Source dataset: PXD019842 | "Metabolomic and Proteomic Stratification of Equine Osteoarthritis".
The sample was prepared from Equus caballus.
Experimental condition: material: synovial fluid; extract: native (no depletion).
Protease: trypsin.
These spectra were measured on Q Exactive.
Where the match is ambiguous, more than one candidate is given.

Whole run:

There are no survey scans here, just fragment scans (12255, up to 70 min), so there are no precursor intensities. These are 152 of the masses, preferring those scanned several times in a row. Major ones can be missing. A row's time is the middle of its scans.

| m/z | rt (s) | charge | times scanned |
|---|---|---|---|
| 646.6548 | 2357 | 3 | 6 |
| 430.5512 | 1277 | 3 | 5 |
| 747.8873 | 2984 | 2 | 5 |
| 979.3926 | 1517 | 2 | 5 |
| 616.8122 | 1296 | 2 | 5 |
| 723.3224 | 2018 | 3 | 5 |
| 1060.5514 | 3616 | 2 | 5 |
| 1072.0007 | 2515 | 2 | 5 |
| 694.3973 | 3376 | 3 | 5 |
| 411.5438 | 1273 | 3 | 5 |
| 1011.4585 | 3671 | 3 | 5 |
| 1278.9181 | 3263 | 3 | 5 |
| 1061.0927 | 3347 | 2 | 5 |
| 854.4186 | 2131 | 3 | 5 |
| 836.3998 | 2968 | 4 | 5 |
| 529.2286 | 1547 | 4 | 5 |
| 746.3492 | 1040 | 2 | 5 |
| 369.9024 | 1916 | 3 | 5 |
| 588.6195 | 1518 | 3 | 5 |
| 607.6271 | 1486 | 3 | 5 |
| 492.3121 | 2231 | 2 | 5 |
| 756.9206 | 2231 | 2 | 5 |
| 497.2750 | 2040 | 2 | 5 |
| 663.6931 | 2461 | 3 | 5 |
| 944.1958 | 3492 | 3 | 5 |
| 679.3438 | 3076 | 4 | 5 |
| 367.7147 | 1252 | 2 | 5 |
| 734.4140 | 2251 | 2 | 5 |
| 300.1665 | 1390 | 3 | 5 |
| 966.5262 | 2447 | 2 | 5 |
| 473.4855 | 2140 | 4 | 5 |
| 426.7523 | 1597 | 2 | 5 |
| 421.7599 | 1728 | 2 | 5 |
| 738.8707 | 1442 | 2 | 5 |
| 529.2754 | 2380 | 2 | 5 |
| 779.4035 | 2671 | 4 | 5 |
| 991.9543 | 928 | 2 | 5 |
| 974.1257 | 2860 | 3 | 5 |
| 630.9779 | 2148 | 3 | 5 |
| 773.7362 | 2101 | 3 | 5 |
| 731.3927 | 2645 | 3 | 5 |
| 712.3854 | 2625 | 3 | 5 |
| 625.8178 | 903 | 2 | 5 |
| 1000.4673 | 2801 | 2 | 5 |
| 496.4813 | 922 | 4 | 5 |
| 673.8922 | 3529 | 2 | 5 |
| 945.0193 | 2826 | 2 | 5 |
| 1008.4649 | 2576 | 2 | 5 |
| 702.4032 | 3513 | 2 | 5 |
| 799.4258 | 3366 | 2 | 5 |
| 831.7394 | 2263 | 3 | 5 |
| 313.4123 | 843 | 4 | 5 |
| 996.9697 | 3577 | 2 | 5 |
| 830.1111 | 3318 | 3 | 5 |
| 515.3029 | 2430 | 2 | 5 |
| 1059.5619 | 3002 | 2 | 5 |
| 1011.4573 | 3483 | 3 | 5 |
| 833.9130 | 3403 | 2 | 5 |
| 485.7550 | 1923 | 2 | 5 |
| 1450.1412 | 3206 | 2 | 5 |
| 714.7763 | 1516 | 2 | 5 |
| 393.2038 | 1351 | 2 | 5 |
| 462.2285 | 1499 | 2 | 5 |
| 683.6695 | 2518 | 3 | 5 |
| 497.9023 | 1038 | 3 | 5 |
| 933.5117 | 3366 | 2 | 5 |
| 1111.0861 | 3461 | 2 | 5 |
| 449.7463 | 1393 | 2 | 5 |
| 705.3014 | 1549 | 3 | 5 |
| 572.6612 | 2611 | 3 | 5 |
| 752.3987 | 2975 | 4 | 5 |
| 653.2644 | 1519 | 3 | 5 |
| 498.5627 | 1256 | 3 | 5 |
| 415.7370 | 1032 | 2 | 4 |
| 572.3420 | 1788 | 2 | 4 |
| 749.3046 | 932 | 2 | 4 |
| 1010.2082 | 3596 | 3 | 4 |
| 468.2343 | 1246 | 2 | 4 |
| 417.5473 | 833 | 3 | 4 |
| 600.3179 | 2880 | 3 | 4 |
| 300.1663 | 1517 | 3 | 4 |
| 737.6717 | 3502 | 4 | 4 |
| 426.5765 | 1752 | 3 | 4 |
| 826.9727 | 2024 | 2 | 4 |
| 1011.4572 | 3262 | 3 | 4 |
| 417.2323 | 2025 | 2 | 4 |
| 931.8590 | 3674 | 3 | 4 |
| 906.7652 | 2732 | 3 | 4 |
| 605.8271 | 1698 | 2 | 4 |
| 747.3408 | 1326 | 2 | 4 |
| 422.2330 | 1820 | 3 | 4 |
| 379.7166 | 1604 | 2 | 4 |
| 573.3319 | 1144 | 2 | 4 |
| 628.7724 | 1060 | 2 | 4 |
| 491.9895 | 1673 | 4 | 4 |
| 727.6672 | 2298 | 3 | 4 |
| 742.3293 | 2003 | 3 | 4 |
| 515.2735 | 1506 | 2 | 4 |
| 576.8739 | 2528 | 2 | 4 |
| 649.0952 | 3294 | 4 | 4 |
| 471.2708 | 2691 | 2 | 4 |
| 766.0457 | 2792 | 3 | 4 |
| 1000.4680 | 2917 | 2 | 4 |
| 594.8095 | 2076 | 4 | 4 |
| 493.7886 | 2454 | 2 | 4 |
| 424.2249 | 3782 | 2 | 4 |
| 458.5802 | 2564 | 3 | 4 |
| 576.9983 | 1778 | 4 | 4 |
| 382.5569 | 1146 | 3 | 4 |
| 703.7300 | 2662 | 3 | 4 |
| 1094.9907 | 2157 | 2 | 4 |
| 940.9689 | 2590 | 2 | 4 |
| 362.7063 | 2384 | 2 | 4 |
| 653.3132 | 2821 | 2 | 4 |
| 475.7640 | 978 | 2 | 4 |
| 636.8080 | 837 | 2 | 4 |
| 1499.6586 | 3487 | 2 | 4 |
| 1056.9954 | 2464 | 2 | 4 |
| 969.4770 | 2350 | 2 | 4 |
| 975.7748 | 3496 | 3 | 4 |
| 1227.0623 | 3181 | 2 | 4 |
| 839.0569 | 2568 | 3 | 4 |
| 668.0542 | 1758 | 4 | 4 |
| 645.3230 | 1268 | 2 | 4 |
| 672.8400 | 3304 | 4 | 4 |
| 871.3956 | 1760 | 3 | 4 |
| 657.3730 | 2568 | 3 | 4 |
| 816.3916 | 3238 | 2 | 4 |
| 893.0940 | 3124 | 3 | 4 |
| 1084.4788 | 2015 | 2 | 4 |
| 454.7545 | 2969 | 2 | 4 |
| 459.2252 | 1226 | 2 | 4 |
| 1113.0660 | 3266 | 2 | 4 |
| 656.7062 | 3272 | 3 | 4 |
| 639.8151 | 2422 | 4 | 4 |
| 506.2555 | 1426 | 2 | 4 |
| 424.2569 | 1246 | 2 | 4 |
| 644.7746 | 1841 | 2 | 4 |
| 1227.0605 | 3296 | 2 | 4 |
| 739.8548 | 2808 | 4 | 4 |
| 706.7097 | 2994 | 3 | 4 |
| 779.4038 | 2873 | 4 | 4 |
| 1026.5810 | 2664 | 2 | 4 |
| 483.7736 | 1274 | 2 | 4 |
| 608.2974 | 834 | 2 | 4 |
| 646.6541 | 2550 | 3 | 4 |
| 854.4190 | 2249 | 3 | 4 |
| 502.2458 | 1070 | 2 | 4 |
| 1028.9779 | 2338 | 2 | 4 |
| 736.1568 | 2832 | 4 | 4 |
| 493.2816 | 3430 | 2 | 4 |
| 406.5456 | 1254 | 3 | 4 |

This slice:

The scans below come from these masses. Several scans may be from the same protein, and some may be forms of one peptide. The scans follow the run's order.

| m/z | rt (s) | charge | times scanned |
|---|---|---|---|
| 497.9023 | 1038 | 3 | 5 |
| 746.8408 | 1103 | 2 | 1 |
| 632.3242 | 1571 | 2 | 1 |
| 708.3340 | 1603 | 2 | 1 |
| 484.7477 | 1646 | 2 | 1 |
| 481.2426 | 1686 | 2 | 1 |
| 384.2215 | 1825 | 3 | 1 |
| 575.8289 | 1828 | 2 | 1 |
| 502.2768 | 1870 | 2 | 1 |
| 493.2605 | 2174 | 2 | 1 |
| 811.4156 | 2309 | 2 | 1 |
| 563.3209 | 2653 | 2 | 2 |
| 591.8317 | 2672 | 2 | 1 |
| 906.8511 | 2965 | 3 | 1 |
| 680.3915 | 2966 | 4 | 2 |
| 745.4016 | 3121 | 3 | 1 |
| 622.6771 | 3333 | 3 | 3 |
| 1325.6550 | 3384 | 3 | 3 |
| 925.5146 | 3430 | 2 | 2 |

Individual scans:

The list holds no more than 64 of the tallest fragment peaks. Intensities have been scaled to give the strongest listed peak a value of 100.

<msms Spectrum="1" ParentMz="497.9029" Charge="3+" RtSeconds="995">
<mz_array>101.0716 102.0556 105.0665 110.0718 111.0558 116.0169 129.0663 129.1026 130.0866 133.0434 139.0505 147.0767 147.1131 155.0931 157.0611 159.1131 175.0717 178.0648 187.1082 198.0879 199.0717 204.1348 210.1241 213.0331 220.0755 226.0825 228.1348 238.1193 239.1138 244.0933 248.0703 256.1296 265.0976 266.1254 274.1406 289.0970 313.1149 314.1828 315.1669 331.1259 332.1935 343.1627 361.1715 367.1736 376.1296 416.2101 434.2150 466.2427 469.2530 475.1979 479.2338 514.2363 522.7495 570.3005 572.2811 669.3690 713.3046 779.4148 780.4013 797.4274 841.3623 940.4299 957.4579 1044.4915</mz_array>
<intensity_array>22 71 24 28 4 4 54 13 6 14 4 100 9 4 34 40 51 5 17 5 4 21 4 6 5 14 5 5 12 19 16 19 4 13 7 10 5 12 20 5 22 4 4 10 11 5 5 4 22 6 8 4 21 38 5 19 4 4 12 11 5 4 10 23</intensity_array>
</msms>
Annotation:
147.1131 → y1 +K
204.1348 → y2 +G
332.1935 → y3 +Q
469.2530 → y4 +H
570.3005 → y5 +T
669.3690 → y6 +V
797.4274 → y7 +Q
957.4579 → y8 +C(+57.02)
479.2338 → y8^2
1044.4915 → y9 +S
522.7495 → y9^2
572.2811 → y10^2 +V
175.0717 → b2 +SS
129.1026 → y1-H2O
130.0866 → y1-NH3
187.1082 → y2-NH3
314.1828 → y3-H2O
315.1669 → y3-NH3
779.4148 → y7-H2O
780.4013 → y7-NH3
940.4299 → y8-NH3
514.2363 → y9-NH3^2
157.0611 → b2-H2O
244.0933 → b3-H2O
331.1259 → b4-H2O
147.0767 → a2
220.0755 → internal SC(+57.02)-CO
228.1348 → internal QV
239.1138 → internal TH
248.0703 → internal SC(+57.02)
256.1296 → internal SSV-H2O
266.1254 → internal HQ
274.1406 → internal SSV
289.0970 → internal C(+57.02)Q
361.1715 → internal SSSV
367.1736 → internal THQ
376.1296 → internal SC(+57.02)Q
466.2427 → internal QVTH
475.1979 → internal VSC(+57.02)Q
101.0716 → immonium Q
110.0718 → immonium H
133.0434 → immonium C(cam)
Call: SSSSVSC(+57.02)QVTHQGK (99%)

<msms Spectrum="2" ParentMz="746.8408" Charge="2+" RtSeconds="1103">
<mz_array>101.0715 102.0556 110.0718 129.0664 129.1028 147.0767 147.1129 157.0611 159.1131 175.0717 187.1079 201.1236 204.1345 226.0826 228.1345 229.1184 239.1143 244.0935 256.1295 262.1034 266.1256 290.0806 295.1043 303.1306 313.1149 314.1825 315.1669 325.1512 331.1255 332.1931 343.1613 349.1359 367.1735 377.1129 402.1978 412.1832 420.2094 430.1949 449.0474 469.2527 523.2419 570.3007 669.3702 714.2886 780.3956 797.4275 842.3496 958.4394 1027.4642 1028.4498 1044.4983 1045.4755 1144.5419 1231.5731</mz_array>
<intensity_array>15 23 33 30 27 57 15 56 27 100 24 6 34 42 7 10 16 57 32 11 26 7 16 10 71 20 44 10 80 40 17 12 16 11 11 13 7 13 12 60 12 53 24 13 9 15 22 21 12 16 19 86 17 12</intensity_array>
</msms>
Relative to scan 1, the neutral mass is about 0.98 Da heavier. Recurring here: that scan's b2, y1, y2, y3, y4, y5 and y6. Moved by the same mass, divided by the ion's charge: that scan's y8 to 958.4394, y9 to 1045.4755, y9^2 to 523.2419.
Annotation:
147.1129 → y1 +K
204.1345 → y2 +G
332.1931 → y3 +Q
469.2527 → y4 +H
570.3007 → y5 +T
669.3702 → y6 +V
958.4394 → y8 +C(+57.02)Q(+0.98)
1045.4755 → y9 +S
523.2419 → y9^2
1144.5419 → y10 +V
1231.5731 → y11 +S
175.0717 → b2 +SS
262.1034 → b3 +S
349.1359 → b4 +S
129.1028 → y1-H2O
187.1079 → y2-NH3
314.1825 → y3-H2O
315.1669 → y3-NH3
780.3956 → y7-H2O
1027.4642 → y9-H2O
1028.4498 → y9-NH3
157.0611 → b2-H2O
244.0935 → b3-H2O
331.1255 → b4-H2O
430.1949 → b5-H2O
147.0767 → a2
201.1236 → internal VT
229.1184 → internal Q(+0.98)V
239.1143 → internal TH
266.1256 → internal HQ
290.0806 → internal C(+57.02)Q(+0.98)
367.1735 → internal THQ
377.1129 → internal SC(+57.02)Q(+0.98)
101.0715 → immonium Q
110.0718 → immonium H
Call: SSSSVSC(+57.02)Q(+0.98)VTHQGK (98%)

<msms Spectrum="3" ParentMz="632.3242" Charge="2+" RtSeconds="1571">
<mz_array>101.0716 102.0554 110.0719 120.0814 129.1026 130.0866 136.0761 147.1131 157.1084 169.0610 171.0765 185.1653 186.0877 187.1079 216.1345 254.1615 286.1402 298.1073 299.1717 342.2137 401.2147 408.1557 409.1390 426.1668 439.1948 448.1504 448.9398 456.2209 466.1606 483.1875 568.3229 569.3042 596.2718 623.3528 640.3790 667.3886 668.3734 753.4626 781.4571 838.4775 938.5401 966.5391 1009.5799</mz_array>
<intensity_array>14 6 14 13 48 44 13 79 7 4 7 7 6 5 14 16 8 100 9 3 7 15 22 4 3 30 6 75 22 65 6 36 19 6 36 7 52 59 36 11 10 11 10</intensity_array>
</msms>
Annotation:
147.1131 → y1 +K
298.1073 → y2 +C(+47.98)
426.1668 → y3 +Q
483.1875 → y4 +G
596.2718 → y5 +I
254.1615 → b2 +RP
456.2209 → b4 +SD
569.3042 → b5 +I
668.3734 → b6 +V
781.4571 → b7 +I
838.4775 → b8 +G
966.5391 → b9 +Q
129.1026 → y1-H2O
130.0866 → y1-NH3
408.1557 → y3-H2O
409.1390 → y3-NH3
466.1606 → y4-NH3
439.1948 → b4-NH3
640.3790 → a6
753.4626 → a7
938.5401 → a9
186.0877 → internal GQ
299.1717 → internal IGQ
101.0716 → immonium Q
Call: RPSDIVIGQC(+47.98)K (90%)

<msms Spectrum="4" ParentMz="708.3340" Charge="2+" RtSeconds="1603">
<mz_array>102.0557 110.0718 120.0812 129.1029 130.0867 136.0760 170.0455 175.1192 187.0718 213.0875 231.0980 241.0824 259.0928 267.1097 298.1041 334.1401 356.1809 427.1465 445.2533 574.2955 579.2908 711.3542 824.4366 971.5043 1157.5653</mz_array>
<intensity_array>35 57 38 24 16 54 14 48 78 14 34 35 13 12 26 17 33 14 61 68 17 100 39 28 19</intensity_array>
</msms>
Annotation:
175.1192 → y1 +R
445.2533 → y5
574.2955 → y6 +E
711.3542 → y7 +H
356.1809 → y7^2
824.4366 → y8 +L
971.5043 → y9 +F
1157.5653 → y11 +GE
579.2908 → y11^2
259.0928 → b2 +EE
241.0824 → b2-H2O
298.1041 → b3-H2O
427.1465 → b4-H2O
102.0557 → a1
231.0980 → a2
187.0718 → internal EG
267.1097 → internal HE
334.1401 → internal GEF
110.0718 → immonium H
120.0812 → immonium F
Call: EEGEFLHEGGGVR (99%)

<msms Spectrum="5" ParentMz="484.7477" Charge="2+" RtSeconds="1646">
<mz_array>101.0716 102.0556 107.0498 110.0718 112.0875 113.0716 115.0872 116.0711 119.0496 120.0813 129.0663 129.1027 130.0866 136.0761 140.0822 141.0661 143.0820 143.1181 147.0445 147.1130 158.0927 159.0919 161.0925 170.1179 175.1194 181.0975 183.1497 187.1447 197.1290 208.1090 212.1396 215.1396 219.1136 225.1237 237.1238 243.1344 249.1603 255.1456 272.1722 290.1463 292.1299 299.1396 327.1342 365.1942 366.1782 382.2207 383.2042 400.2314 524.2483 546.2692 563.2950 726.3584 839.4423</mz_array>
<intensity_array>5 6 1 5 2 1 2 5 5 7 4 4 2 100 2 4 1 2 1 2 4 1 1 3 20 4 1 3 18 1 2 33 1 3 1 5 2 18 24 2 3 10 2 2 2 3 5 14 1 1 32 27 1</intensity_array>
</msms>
Annotation:
175.1194 → y1 +R
272.1722 → y2 +P
400.2314 → y3 +Q
563.2950 → y4 +Y
726.3584 → y5 +Y
839.4423 → y6 +L
243.1344 → b2 +EL
158.0927 → y1-NH3
255.1456 → y2-NH3
382.2207 → y3-H2O
383.2042 → y3-NH3
546.2692 → y4-NH3
225.1237 → b2-H2O
102.0556 → a1
215.1396 → a2
292.1299 → internal YQ
299.1396 → internal YY-CO
327.1342 → internal YY
101.0716 → immonium Q
112.0875 → immonium R-NH3
136.0761 → immonium Y
Call: ELYYQPR (99%)

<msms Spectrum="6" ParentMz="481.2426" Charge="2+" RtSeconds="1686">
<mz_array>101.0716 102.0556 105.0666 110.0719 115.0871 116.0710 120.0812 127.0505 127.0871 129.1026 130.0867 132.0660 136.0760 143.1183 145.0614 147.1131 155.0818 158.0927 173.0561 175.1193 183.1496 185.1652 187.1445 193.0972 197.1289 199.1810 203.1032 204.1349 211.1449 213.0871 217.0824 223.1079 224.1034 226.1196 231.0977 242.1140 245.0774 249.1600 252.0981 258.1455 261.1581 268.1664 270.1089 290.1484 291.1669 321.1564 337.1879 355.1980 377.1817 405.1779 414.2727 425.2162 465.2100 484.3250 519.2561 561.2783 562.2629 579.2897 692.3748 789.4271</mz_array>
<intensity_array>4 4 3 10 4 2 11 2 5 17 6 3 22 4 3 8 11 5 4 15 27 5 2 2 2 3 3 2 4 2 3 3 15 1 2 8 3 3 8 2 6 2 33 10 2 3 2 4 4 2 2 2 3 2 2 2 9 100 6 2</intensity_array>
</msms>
Annotation:
175.1193 → y1 +R
425.2162 → y3 +SY
579.2897 → y5 +PG
290.1484 → y5^2
692.3748 → y6 +L
789.4271 → y7 +P
173.0561 → b2 +DG
270.1089 → b3 +P
158.0927 → y1-NH3
321.1564 → y2-NH3
465.2100 → y4-NH3
561.2783 → y5-H2O
562.2629 → y5-NH3
252.0981 → b3-H2O
519.2561 → b6-H2O
145.0614 → a2
242.1140 → a3
127.0871 → internal GP-CO
155.0818 → internal GP
183.1496 → internal PL-CO
211.1449 → internal PL
268.1664 → internal GPL
355.1980 → internal LPGS
405.1779 → internal PGSY
136.0760 → immonium Y
Call: DGPLPGSYR (99%)

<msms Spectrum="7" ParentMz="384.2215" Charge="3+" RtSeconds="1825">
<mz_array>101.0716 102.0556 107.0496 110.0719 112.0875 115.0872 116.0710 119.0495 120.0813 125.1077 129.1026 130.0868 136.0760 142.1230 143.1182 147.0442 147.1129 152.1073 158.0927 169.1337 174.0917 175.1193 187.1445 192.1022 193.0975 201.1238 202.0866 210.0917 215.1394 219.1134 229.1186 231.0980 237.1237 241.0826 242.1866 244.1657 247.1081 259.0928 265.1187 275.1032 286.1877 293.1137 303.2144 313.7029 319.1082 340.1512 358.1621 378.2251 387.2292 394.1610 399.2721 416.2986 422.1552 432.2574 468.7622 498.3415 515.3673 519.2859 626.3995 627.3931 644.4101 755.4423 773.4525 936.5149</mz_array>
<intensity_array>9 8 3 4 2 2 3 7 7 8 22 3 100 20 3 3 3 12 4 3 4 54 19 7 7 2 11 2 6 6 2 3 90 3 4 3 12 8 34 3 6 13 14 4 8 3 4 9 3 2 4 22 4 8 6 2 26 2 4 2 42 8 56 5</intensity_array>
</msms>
Annotation:
175.1193 → y1 +R
303.2144 → y2 +K
416.2986 → y3 +L
515.3673 → y4 +V
644.4101 → y5 +E
773.4525 → y6 +E
387.2292 → y6^2
936.5149 → y7 +Y
468.7622 → y7^2
519.2859 → y8^2 +T
215.1394 → b2 +LT
158.0927 → y1-NH3
286.1877 → y2-NH3
399.2721 → y3-NH3
498.3415 → y4-NH3
626.3995 → y5-H2O
313.7029 → y5-H2O^2
755.4423 → y6-H2O
378.2251 → y6-H2O^2
187.1445 → a2
201.1238 → internal EV-CO
229.1186 → internal EV
231.0980 → internal EE-CO
237.1237 → internal TY-CO
241.0826 → internal EE-H2O
242.1866 → internal LK
247.1081 → internal TY-H2O
259.0928 → internal EE
265.1187 → internal TY
275.1032 → internal YE-H2O
293.1137 → internal YE
340.1512 → internal EEV-H2O
358.1621 → internal EEV
394.1610 → internal TYE
422.1552 → internal YEE
102.0556 → immonium E
112.0875 → immonium R-NH3
136.0760 → immonium Y
Call: LTYEEVLKR (99%)

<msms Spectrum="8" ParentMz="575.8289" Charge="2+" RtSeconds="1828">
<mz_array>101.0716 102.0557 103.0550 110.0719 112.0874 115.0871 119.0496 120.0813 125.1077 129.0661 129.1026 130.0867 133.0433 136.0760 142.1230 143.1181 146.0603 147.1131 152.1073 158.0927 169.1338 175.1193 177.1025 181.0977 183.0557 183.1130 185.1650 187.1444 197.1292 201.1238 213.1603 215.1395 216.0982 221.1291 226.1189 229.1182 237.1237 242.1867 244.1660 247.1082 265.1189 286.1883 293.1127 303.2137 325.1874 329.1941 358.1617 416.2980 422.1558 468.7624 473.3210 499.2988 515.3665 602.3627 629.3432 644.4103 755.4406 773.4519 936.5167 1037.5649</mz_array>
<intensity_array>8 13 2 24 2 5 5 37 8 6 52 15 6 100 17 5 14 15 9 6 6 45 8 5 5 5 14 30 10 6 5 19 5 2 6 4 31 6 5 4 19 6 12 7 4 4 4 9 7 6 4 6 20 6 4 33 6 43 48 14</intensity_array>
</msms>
Same neutral mass as scan 7, in a different charge state and at about the same time. Recurring here: that scan's y1, y2, y3, y4, y5, y6, y7 and y7^2.
Annotation:
175.1193 → y1 +R
303.2137 → y2 +K
416.2980 → y3 +L
515.3665 → y4 +V
644.4103 → y5 +E
773.4519 → y6 +E
936.5167 → y7 +Y
468.7624 → y7^2
1037.5649 → y8 +T
215.1395 → b2 +LT
158.0927 → y1-NH3
286.1883 → y2-NH3
755.4406 → y6-H2O
197.1292 → b2-H2O
187.1444 → a2
185.1650 → internal VL-CO
201.1238 → internal EV-CO
213.1603 → internal VL
229.1182 → internal EV
237.1237 → internal TY-CO
242.1867 → internal LK
247.1082 → internal TY-H2O
265.1189 → internal TY
293.1127 → internal YE
358.1617 → internal EEV
422.1558 → internal YEE
102.0557 → immonium E
112.0874 → immonium R-NH3
136.0760 → immonium Y
Call: LTYEEVLKR (99%)

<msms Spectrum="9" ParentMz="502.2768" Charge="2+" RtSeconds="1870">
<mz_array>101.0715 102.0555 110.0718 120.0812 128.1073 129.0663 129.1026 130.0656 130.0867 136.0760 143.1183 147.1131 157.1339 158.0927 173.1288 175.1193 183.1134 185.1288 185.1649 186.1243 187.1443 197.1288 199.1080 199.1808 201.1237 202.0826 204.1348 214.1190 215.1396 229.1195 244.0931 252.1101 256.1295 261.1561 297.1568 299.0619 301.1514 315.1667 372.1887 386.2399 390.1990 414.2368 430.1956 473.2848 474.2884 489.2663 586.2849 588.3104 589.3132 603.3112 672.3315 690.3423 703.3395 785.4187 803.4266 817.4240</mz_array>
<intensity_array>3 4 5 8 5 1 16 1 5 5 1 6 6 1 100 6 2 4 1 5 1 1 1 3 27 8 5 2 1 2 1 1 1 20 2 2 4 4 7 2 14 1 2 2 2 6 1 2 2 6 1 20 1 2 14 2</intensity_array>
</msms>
Annotation:
147.1131 → y1 +K
204.1348 → y2 +G
261.1561 → y3 +G
390.1990 → y4 +E
489.2663 → y5 +V
603.3112 → y6 +N
690.3423 → y7 +S
803.4266 → y8 +L
201.1237 → b2 +SL
129.1026 → y1-H2O
130.0867 → y1-NH3
186.1243 → y2-H2O
372.1887 → y4-H2O
586.2849 → y6-NH3
672.3315 → y7-H2O
785.4187 → y8-H2O
183.1134 → b2-H2O
173.1288 → a2
202.0826 → internal SN
214.1190 → internal NV
229.1195 → internal VE
244.0931 → internal EGG
297.1568 → internal LSN-H2O
301.1514 → internal SNV
315.1667 → internal LSN
414.2368 → internal LSNV
430.1956 → internal SNVE
102.0555 → immonium E
Call: SLLSNVEGGK (99%)

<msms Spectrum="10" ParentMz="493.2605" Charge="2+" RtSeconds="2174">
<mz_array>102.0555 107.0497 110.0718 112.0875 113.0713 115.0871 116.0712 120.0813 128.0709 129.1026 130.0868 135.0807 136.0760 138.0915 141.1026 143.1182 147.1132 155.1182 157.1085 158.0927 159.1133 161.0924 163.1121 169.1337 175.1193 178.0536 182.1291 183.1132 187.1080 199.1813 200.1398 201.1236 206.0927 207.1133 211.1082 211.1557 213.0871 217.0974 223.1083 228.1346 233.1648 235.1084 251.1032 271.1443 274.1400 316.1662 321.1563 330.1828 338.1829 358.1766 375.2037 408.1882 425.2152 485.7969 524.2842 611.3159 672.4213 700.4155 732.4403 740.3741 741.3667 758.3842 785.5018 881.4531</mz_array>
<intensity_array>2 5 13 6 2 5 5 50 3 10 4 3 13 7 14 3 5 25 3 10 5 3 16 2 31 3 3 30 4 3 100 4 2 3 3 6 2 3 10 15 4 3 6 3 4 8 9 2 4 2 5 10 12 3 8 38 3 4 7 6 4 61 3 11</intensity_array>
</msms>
Annotation:
175.1193 → y1 +R
338.1829 → y2 +Y
425.2152 → y3 +S
524.2842 → y4 +V
611.3159 → y5 +S
758.3842 → y6 +F
228.1346 → b2 +NL
375.2037 → b3 +F
157.1085 → y1-H2O
158.0927 → y1-NH3
321.1563 → y2-NH3
408.1882 → y3-NH3
740.3741 → y6-H2O
211.1082 → b2-NH3
358.1766 → b3-NH3
200.1398 → a2
159.1133 → internal SV-CO
187.1080 → internal SV
207.1133 → internal FS-CO
217.0974 → internal FS-H2O
223.1083 → internal SY-CO
235.1084 → internal FS
251.1032 → internal SY
274.1400 → internal SVS
112.0875 → immonium R-NH3
120.0813 → immonium F
136.0760 → immonium Y
Call: NLFSVSYR (99%)

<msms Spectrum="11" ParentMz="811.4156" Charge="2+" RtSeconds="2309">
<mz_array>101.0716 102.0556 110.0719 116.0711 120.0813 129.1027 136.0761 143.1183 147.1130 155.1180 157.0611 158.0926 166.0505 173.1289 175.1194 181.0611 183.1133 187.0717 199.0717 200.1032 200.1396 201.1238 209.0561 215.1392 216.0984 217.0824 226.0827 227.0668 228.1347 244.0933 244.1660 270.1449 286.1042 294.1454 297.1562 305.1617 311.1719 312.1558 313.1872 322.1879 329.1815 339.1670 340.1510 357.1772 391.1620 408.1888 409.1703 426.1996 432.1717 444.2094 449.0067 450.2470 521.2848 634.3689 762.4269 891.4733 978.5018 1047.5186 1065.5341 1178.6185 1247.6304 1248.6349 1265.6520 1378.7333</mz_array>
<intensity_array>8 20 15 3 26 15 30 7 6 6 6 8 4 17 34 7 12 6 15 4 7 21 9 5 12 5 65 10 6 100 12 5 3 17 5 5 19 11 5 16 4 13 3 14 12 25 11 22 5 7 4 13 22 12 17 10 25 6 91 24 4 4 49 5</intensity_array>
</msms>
Annotation:
175.1194 → y1 +R
322.1879 → y2 +F
450.2470 → y3 +Q
521.2848 → y4 +A
634.3689 → y5 +L
762.4269 → y6 +Q
891.4733 → y7 +E
978.5018 → y8 +S
1065.5341 → y9 +S
1178.6185 → y10 +I
1265.6520 → y11 +S
1378.7333 → y12 +I
244.0933 → b2 +EN
357.1772 → b3 +I
444.2094 → b4 +S
158.0926 → y1-NH3
305.1617 → y2-NH3
1047.5186 → y9-H2O
1247.6304 → y11-H2O
1248.6349 → y11-NH3
226.0827 → b2-H2O
227.0668 → b2-NH3
339.1670 → b3-H2O
340.1510 → b3-NH3
426.1996 → b4-H2O
102.0556 → a1
216.0984 → a2
329.1815 → a3
173.1289 → internal IS-CO
183.1133 → internal IS-H2O
199.0717 → internal SE-H2O
200.1032 → internal AQ
200.1396 → internal NI-CO
201.1238 → internal IS
217.0824 → internal SE
228.1347 → internal NI
313.1872 → internal QLA
432.1717 → internal SSEQ
101.0716 → immonium Q
120.0813 → immonium F
Call: ENISISSEQLAQFR (99%)

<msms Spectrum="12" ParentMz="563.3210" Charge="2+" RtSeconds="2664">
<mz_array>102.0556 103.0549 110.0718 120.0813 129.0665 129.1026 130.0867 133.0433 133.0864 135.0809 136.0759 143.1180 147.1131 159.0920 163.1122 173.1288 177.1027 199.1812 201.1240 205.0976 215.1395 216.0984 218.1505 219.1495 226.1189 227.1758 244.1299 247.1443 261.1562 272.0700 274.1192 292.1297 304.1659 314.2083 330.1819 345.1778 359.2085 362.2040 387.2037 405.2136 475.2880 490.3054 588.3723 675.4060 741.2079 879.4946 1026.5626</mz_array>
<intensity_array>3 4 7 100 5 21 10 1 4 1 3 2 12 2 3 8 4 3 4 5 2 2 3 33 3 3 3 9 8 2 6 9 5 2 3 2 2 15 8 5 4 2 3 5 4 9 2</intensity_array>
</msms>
Annotation:
147.1131 → y1 +K
261.1562 → y2 +N
362.2040 → y3 +T
475.2880 → y4 +I
588.3723 → y5 +L
675.4060 → y6 +S
879.4946 → y8 +GF
1026.5626 → y9 +F
247.1443 → b2 +VF
304.1659 → b3 +G
129.1026 → y1-H2O
130.0867 → y1-NH3
244.1299 → y2-NH3
345.1778 → y3-NH3
219.1495 → a2
173.1288 → internal SL-CO
177.1027 → internal FG-CO
199.1812 → internal LI-CO
201.1240 → internal SL
205.0976 → internal FG
215.1395 → internal IT
216.0984 → internal TN
227.1758 → internal LI
274.1192 → internal GFS-H2O
292.1297 → internal GFS
314.2083 → internal SLI
405.2136 → internal GFSL
120.0813 → immonium F
Call: VFGFSLITNK (99%)

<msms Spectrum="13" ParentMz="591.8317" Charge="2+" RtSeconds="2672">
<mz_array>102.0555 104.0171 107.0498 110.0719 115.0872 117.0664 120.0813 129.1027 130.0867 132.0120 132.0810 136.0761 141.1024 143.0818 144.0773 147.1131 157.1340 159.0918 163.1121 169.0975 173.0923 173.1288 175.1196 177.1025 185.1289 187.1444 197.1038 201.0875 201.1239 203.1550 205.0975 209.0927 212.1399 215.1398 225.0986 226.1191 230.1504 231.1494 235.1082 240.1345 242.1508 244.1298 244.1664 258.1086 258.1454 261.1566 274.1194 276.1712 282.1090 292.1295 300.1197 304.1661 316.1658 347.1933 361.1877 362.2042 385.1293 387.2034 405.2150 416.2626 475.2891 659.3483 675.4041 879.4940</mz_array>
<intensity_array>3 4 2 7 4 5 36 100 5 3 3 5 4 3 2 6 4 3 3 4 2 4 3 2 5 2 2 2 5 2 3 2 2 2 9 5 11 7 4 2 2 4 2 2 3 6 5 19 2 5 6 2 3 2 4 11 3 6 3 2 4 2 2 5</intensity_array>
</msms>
Against scan 12, the neutral mass is about 57.02 Da heavier. Recurring here: scan 12's y1, y2, y3, y4, y6 and y8. Moved by the same mass: scan 12's b2 to 304.1661, b3 to 361.1877.
Annotation:
147.1131 → y1 +K
261.1566 → y2 +N
362.2042 → y3 +T
475.2891 → y4 +I
675.4041 → y6 +SL
879.4940 → y8 +GF
304.1661 → b2 +(+57.02)-VF
361.1877 → b3 +G
130.0867 → y1-NH3
244.1298 → y2-NH3
129.1027 → a1
276.1712 → a2
173.1288 → internal SL-CO
177.1025 → internal FG-CO
187.1444 → internal IT-CO
201.1239 → internal SL
205.0975 → internal FG
215.1398 → internal IT
235.1082 → internal FS
274.1194 → internal GFS-H2O
292.1295 → internal GFS
405.2150 → internal GFSL
120.0813 → immonium F
Call: (+57.02)-VFGFSLITNK (75%)

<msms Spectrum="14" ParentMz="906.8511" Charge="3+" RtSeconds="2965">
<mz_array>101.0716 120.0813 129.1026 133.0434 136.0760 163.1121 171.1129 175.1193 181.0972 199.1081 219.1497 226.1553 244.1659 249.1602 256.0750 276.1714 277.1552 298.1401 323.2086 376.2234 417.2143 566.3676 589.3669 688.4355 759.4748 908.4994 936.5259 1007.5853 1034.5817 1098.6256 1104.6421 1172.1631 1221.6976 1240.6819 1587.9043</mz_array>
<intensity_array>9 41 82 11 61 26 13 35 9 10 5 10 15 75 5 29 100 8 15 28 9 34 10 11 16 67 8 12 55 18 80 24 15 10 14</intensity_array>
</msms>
Annotation:
175.1193 → y1 +R
589.3669 → y5
688.4355 → y6 +V
759.4748 → y7 +A
1007.5853 → y9 +TF
1104.6421 → y10 +P
1034.5817 → y19^2
1098.6256 → y20^2 +K
1172.1631 → y21^2 +F
1221.6976 → y22^2 +V
277.1552 → b2 +YL
376.2234 → b3 +V
249.1602 → a2
171.1129 → internal AV
181.0972 → internal PT-H2O
199.1081 → internal PT
226.1553 → internal KP
276.1714 → internal FK
417.2143 → internal PTFA
101.0716 → immonium Q
120.0813 → immonium F
136.0760 → immonium Y
Call: YLVFKPLREPGQSVPTFAVTSLLR (90%)

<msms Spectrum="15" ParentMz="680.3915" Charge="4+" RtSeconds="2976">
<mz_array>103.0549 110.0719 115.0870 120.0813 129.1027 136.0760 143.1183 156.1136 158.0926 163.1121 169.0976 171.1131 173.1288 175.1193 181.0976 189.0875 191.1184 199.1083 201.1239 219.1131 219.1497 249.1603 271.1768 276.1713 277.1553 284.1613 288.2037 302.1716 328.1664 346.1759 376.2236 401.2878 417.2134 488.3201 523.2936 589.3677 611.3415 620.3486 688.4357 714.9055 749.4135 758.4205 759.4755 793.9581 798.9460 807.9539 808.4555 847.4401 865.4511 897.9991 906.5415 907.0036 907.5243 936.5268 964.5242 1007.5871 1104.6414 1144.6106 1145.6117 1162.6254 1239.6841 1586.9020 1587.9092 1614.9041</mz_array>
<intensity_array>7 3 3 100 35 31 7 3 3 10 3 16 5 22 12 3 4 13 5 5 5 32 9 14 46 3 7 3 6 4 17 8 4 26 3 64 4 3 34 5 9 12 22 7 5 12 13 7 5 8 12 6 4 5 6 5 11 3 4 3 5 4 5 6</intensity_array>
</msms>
Same neutral mass as scan 14, in a different charge state and at about the same time. Recurring here: scan 14's b2, b3, y1, y5, y6, y7, y9 and y10.
Annotation:
175.1193 → y1 +R
288.2037 → y2 +L
401.2878 → y3 +L
488.3201 → y4 +S
589.3677 → y5 +T
688.4357 → y6 +V
759.4755 → y7 +A
906.5415 → y8 +F
1007.5871 → y9 +T
1104.6414 → y10 +P
277.1553 → b2 +YL
376.2236 → b3 +V
523.2936 → b4 +F
714.9055 → b12^2
758.4205 → b13^2 +S
1614.9041 → b14 +V
807.9539 → b14^2
907.0036 → b16^2 +PT
158.0926 → y1-NH3
271.1768 → y2-NH3
749.4135 → b13-H2O^2
798.9460 → b14-H2O^2
897.9991 → b16-H2O^2
249.1603 → a2
1586.9020 → a14
143.1183 → internal AV-CO
171.1131 → internal AV
173.1288 → internal VT-CO
181.0976 → internal PT-H2O
189.0875 → internal TS
191.1184 → internal FA-CO
199.1083 → internal PT
201.1239 → internal VT
219.1131 → internal FA
276.1713 → internal FK
284.1613 → internal SVP
302.1716 → internal TSL
328.1664 → internal PTF-H2O
346.1759 → internal PTF
417.2134 → internal PTFA
120.0813 → immonium F
136.0760 → immonium Y
808.4555 → b14^2 13C
1587.9092 → a14 13C
Call: YLVFKPLREPGQSVPTFAVTSLLR (99%)

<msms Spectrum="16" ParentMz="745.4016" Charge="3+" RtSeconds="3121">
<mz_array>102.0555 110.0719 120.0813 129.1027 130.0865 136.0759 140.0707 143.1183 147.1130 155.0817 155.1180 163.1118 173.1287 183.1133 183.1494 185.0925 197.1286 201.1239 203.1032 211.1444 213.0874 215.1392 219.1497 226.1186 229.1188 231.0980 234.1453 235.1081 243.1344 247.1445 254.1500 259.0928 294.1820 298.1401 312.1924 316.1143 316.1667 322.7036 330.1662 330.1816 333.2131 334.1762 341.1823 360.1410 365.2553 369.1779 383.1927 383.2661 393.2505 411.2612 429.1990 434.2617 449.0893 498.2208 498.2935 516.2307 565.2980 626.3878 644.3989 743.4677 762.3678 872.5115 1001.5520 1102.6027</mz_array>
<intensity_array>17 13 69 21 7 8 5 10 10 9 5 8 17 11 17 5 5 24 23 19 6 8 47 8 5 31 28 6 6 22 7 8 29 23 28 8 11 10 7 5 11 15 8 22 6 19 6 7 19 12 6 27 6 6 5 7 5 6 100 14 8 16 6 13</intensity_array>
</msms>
Annotation:
147.1130 → y1 +K
234.1453 → y2 +S
333.2131 → y3 +V
434.2617 → y4 +T
644.3989 → y6 +PL
322.7036 → y6^2
743.4677 → y7 +V
872.5115 → y8 +E
1001.5520 → y9 +E
1102.6027 → y10 +T
247.1445 → b2 +VF
334.1762 → b3 +S
762.3678 → b7
129.1027 → y1-H2O
130.0865 → y1-NH3
626.3878 → y6-H2O
316.1667 → b3-H2O
219.1497 → a2
173.1287 → internal SL-CO
183.1133 → internal SL-H2O
183.1494 → internal PL-CO
197.1286 → internal VP
201.1239 → internal SL
203.1032 → internal TE-CO
211.1444 → internal PL
213.0874 → internal TE-H2O
215.1392 → internal IT
229.1188 → internal DL
231.0980 → internal TE
235.1081 → internal FS
243.1344 → internal LE
259.0928 → internal EE
294.1820 → internal PLT-H2O
312.1924 → internal PLT
316.1143 → internal EAD
330.1662 → internal SLE
360.1410 → internal TEE
411.2612 → internal VPLT
429.1990 → internal LEAD
498.2935 → internal PLTVS
102.0555 → immonium E
120.0813 → immonium F
Call: VFSLEADLSGITEEVPLTVSK (99%)

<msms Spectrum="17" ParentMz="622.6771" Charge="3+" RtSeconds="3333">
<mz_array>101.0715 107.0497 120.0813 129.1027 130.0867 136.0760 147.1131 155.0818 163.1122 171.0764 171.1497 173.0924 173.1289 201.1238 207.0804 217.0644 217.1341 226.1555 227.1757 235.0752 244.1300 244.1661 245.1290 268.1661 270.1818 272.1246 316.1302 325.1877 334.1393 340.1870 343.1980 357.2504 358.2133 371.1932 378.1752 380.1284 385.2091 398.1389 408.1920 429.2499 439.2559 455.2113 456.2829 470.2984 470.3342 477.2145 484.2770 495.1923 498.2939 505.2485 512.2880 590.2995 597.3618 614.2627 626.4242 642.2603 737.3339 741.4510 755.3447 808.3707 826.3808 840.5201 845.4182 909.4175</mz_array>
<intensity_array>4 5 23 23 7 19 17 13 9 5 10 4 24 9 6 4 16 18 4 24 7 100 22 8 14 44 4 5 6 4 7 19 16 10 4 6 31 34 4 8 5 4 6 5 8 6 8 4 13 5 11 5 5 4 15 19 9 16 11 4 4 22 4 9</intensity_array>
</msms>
Annotation:
147.1131 → y1 +K
244.1661 → y2 +P
357.2504 → y3 +L
470.3342 → y4 +L
626.4242 → y6 +GV
741.4510 → y7 +D
840.5201 → y8 +V
470.2984 → y9^2 +V
235.0752 → b2 +M(+15.99)S
398.1389 → b3 +Y
495.1923 → b4 +P
642.2603 → b5 +F
755.3447 → b6 +L
826.3808 → b7 +A
129.1027 → y1-H2O
130.0867 → y1-NH3
226.1555 → y2-H2O
171.0764 → b2-CH4SO
217.0644 → b2-H2O
334.1393 → b3-CH4SO
380.1284 → b3-H2O
737.3339 → b6-H2O
808.3707 → b7-H2O
909.4175 → b8-H2O
207.0804 → a2
614.2627 → a5
155.0818 → internal AT-H2O
173.0924 → internal AT
173.1289 → internal TV-CO
201.1238 → internal TV
217.1341 → internal PF-CO
227.1757 → internal LL
245.1290 → internal PF
270.1818 → internal GVL
272.1246 → internal VDG
358.2133 → internal PFL
371.1932 → internal VVDG
385.2091 → internal DGVL
408.1920 → internal YPF
429.2499 → internal PFLA
120.0813 → immonium F
136.0760 → immonium Y
Call: M(+15.99)SYPFLATVVDGVLLPK (99%)

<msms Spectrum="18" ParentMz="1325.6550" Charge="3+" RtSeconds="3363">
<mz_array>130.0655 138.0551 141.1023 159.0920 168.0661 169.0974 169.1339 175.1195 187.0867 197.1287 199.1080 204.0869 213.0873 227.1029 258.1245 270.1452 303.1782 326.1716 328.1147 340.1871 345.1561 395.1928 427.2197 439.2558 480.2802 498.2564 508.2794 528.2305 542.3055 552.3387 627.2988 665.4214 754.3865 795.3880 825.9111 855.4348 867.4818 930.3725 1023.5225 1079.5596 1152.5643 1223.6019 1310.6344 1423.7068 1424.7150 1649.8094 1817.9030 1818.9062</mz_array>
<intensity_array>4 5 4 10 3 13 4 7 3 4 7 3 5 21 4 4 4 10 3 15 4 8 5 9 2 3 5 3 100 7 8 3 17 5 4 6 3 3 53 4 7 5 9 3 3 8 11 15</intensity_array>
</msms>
Annotation:
175.1195 → y1 +R
303.1782 → y3 +GA
542.3055 → y6 +PAA
754.3865 → y8 +PD
855.4348 → y9 +T
1023.5225 → y11 +PA
1152.5643 → y12 +E
1223.6019 → y13 +A
1310.6344 → y14 +S
1423.7068 → y15 +L
1649.8094 → y17 +PE
1817.9030 → y19 +PA
258.1245 → b2 +AW
345.1561 → b3 +S
930.3725 → b9-H2O
141.1023 → internal AP-CO
169.0974 → internal AP
169.1339 → internal PV-CO
197.1287 → internal PV
199.1080 → internal TP
213.0873 → internal PD
227.1029 → internal PE
270.1452 → internal PAT
326.1716 → internal PVE
340.1871 → internal PEL
395.1928 → internal PAPE
427.2197 → internal PELS
439.2558 → internal PVEL
498.2564 → internal PELSA
508.2794 → internal PAPEL
552.3387 → internal PVELL
627.2988 → internal PELSAE
665.4214 → internal PVELLL
159.0920 → immonium W
1424.7150 → y15 13C
1818.9062 → y19 13C
Call: AWSWSGDSAPVELLLSDETLPAPELSAEPATPDPAAGAR (90%)

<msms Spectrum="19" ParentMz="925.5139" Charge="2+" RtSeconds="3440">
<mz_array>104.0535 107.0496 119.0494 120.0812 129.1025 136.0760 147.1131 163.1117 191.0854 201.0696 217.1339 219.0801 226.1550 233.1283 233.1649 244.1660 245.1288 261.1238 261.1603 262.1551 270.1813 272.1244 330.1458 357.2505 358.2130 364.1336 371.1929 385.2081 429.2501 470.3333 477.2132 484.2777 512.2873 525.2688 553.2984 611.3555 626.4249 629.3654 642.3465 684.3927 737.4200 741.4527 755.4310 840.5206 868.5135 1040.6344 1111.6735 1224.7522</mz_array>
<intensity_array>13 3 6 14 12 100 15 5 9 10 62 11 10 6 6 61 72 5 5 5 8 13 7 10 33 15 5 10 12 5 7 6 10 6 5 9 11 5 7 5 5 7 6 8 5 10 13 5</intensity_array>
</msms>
Compared with scan 17, this peptide measures about 16.00 Da lighter. Shared peaks include that scan's y1, y2, y3, y4, y6, y7 and y8. Shifted by that mass: that scan's b2 to 219.0801.
Annotation:
147.1131 → y1 +K
244.1660 → y2 +P
357.2505 → y3 +L
470.3333 → y4 +L
626.4249 → y6 +GV
741.4527 → y7 +D
840.5206 → y8 +V
1040.6344 → y10 +TV
1111.6735 → y11 +A
1224.7522 → y12 +L
219.0801 → b2 +MS
129.1025 → y1-H2O
226.1550 → y2-H2O
201.0696 → b2-H2O
364.1336 → b3-H2O
191.0854 → a2
217.1339 → internal PF-CO
233.1283 → internal YP-CO
233.1649 → internal FL-CO
245.1288 → internal PF
261.1238 → internal YP
261.1603 → internal FL
270.1813 → internal GVL
272.1244 → internal VDG
358.2130 → internal PFL
371.1929 → internal VVDG
385.2081 → internal DGVL
429.2501 → internal PFLA
629.3654 → internal PFLATV
104.0535 → immonium M
120.0812 → immonium F
136.0760 → immonium Y
Call: MSYPFLATVVDGVLLPK (99%)

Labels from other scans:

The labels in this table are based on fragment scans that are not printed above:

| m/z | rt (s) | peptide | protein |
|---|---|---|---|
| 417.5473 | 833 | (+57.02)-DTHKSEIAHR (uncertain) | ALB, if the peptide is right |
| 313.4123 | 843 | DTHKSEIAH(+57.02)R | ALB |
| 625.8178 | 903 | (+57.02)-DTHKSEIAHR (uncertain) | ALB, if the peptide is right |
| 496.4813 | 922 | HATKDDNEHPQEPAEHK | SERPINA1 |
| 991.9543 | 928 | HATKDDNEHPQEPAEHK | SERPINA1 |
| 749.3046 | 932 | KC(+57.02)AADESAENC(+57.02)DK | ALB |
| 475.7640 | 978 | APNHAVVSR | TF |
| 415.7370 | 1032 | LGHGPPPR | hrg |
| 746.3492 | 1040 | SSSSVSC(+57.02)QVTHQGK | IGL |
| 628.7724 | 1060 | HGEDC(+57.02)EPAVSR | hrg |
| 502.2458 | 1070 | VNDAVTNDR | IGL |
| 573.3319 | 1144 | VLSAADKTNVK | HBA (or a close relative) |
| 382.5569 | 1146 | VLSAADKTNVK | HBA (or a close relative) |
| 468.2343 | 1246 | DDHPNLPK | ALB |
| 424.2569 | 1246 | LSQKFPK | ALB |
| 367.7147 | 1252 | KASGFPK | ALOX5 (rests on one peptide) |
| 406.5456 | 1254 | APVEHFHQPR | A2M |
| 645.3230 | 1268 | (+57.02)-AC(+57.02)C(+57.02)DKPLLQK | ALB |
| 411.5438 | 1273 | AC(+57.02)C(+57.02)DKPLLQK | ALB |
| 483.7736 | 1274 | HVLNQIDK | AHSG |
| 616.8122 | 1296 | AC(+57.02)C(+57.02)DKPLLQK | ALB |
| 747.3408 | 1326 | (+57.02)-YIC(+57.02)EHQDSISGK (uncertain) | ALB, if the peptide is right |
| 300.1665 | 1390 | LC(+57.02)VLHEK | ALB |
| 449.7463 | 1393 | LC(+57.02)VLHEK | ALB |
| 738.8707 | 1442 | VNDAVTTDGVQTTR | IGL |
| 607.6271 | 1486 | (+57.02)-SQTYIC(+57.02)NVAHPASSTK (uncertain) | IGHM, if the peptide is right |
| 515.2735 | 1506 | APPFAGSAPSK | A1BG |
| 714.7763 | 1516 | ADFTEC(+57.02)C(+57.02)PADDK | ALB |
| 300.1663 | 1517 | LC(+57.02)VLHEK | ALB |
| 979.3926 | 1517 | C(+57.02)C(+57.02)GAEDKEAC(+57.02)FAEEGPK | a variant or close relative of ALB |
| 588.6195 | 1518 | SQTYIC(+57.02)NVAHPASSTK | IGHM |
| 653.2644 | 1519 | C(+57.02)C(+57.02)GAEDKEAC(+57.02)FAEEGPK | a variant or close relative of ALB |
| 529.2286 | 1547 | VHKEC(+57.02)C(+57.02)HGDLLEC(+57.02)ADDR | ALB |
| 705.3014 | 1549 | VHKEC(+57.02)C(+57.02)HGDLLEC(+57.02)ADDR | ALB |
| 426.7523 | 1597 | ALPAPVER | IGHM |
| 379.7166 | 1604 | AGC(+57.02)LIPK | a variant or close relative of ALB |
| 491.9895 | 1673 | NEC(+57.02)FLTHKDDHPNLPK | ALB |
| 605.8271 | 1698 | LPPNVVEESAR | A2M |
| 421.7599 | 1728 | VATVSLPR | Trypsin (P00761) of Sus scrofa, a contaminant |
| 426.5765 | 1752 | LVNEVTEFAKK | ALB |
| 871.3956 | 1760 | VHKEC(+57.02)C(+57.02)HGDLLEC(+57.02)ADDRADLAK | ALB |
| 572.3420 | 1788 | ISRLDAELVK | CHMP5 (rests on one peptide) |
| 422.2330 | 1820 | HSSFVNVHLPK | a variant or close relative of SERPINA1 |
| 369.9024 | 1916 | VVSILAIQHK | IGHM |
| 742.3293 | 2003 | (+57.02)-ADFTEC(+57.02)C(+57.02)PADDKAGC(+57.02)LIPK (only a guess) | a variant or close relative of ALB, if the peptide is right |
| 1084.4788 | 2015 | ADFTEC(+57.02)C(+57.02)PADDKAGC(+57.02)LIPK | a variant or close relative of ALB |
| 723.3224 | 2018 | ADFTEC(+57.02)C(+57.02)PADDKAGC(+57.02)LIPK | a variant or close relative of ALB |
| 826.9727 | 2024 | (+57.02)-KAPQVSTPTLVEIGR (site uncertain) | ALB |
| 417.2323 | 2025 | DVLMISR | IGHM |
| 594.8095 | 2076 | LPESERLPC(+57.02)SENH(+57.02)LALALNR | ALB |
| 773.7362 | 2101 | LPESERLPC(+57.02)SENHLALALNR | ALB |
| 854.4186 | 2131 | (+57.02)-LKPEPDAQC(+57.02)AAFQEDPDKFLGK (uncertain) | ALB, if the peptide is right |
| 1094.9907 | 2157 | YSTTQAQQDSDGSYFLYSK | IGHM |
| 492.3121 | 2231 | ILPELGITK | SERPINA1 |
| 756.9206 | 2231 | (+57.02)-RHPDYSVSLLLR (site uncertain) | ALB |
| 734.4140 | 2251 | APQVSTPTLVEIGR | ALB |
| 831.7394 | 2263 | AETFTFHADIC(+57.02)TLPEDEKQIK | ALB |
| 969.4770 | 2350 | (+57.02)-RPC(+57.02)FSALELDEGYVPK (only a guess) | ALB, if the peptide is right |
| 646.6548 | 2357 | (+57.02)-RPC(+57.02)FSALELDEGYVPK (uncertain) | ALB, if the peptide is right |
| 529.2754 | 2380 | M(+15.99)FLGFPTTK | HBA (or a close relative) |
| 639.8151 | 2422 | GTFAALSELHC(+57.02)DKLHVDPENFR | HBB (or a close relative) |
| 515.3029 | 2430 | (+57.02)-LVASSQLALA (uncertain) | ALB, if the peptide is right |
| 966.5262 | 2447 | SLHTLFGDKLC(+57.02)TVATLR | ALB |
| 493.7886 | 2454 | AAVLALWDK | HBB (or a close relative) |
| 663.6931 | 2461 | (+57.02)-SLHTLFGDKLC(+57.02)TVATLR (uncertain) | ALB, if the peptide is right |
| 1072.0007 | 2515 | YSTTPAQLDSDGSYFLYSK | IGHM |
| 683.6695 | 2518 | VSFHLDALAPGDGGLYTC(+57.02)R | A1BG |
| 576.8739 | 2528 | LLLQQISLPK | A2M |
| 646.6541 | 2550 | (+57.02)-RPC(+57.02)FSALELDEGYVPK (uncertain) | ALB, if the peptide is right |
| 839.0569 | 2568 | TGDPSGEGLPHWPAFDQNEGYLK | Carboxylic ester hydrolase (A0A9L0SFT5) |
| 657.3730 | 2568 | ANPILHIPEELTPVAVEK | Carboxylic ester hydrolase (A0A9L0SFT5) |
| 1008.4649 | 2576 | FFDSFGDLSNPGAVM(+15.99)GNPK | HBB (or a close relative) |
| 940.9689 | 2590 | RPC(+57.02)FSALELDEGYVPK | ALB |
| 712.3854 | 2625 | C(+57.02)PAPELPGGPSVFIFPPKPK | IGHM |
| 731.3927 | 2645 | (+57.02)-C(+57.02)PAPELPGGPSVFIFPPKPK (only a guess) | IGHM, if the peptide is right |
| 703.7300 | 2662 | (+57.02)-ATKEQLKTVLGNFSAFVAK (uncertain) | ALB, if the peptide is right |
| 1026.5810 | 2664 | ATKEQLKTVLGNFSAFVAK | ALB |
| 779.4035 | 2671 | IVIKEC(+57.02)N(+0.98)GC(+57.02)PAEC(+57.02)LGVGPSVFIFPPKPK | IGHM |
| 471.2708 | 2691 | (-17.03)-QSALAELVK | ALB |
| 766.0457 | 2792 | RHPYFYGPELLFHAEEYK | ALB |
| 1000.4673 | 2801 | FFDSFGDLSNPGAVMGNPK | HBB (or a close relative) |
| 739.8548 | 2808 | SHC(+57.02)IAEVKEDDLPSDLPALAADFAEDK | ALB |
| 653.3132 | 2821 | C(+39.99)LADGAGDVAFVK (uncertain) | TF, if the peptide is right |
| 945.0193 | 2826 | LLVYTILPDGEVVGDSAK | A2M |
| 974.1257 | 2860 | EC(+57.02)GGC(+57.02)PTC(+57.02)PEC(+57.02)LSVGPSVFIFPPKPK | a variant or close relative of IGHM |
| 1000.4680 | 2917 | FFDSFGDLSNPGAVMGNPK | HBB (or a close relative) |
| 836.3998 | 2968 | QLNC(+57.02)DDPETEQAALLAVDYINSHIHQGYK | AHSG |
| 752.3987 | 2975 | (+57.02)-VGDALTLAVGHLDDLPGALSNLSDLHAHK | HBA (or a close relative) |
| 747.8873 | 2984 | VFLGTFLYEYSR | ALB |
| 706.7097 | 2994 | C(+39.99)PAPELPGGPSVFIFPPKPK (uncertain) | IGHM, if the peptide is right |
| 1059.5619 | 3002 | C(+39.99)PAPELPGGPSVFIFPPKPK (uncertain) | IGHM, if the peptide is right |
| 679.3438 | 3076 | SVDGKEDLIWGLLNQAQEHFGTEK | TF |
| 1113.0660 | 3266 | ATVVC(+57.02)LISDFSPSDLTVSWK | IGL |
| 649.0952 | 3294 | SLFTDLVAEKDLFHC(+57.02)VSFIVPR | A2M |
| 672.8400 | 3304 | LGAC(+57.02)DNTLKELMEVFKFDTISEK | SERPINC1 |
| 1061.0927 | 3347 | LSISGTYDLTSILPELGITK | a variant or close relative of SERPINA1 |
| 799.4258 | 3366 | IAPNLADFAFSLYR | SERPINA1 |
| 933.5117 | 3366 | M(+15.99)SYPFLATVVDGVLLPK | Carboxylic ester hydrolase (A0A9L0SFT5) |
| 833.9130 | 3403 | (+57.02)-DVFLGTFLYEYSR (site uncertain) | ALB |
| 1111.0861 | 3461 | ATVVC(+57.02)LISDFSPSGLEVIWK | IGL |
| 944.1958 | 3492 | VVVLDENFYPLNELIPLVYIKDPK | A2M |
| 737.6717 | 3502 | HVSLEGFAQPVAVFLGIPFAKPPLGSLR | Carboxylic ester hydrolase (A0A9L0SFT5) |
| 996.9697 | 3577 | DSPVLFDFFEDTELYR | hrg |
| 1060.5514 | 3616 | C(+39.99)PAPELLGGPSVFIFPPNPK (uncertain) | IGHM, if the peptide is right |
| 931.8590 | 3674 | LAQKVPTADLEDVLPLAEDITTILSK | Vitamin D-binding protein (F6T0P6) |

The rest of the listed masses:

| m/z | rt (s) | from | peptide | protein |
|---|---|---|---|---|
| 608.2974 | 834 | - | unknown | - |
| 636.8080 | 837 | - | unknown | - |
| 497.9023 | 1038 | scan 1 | SSSSVSC(+57.02)QVTHQGK | IGL |
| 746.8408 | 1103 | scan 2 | SSSSVSC(+57.02)Q(+0.98)VTHQGK | IGL |
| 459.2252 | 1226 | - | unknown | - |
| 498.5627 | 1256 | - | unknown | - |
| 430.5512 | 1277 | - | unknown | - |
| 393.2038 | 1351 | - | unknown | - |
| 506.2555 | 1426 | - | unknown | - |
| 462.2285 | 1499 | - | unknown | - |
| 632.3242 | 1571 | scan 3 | RPSDIVIGQC(+47.98)K | hrg |
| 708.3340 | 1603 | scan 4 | EEGEFLHEGGGVR | FGA |
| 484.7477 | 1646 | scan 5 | ELYYQPR | Pregnancy zone protein (F6REX3) |
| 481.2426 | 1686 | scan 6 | DGPLPGSYR | CA1 |
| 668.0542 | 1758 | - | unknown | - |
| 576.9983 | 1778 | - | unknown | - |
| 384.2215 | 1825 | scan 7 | LTYEEVLKR | ITIH1 |
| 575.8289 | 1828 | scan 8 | LTYEEVLKR | ITIH1 |
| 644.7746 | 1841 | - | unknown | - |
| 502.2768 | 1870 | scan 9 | SLLSNVEGGK | CA1 |
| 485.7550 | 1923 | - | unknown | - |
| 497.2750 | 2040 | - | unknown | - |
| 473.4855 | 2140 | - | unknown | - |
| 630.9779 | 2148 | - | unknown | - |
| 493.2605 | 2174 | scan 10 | NLFSVSYR | Pregnancy zone protein (F6REX3) |
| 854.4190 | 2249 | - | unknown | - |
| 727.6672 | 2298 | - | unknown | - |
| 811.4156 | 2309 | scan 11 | ENISISSEQLAQFR | a variant or close relative of CA1 |
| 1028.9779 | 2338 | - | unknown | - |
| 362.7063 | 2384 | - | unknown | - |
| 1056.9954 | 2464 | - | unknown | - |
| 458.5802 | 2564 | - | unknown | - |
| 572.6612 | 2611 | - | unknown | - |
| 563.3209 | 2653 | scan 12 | VFGFSLITNK | Purine nucleoside phosphorylase (F7AZD1) |
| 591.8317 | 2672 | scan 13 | (+57.02)-VFGFSLITNK (uncertain) | Purine nucleoside phosphorylase (F7AZD1), if the peptide is right |
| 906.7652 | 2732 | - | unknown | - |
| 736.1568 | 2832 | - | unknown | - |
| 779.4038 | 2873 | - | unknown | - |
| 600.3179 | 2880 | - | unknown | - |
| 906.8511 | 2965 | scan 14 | YLVFKPLREPGQSVPTFAVTSLLR | Ig-like domain-containing protein (H9GZV1) |
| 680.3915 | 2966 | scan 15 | YLVFKPLREPGQSVPTFAVTSLLR | Ig-like domain-containing protein (H9GZV1) |
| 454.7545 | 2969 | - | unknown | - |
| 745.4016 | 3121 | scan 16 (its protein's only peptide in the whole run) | VFSLEADLSGITEEVPLTVSK | Serpin domain-containing protein (A0A9L0RRV2) (rests on one peptide) |
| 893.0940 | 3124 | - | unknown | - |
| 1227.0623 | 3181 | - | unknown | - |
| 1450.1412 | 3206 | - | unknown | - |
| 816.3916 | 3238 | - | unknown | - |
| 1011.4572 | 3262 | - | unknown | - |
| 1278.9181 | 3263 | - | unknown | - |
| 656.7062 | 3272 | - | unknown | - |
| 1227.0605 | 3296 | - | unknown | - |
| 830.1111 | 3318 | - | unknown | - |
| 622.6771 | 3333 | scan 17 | M(+15.99)SYPFLATVVDGVLLPK | Carboxylic ester hydrolase (A0A9L0SFT5) |
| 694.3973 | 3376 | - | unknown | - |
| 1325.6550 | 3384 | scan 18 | AWSWSGDSAPVELLLSDETLPAPELSAEPATPDPAAGAR | A1BG |
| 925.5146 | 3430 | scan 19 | MSYPFLATVVDGVLLPK | Carboxylic ester hydrolase (A0A9L0SFT5) |
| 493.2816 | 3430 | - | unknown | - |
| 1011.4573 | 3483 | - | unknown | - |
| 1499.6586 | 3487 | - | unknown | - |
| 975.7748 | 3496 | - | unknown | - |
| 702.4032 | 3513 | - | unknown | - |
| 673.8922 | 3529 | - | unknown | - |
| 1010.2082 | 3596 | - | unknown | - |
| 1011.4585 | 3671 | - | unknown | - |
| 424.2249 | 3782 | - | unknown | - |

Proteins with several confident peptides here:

- Scans 5 and 10: 2 peptides of Pregnancy zone protein (LOC100061763, F6REX3). These scans cover residues 624-631 and 1199-1205 of its 1477 residues.
- Scans 6, 9 and 11: 3 peptides of Carbonic anhydrase 1 (CA1, P00917) or of its close relatives.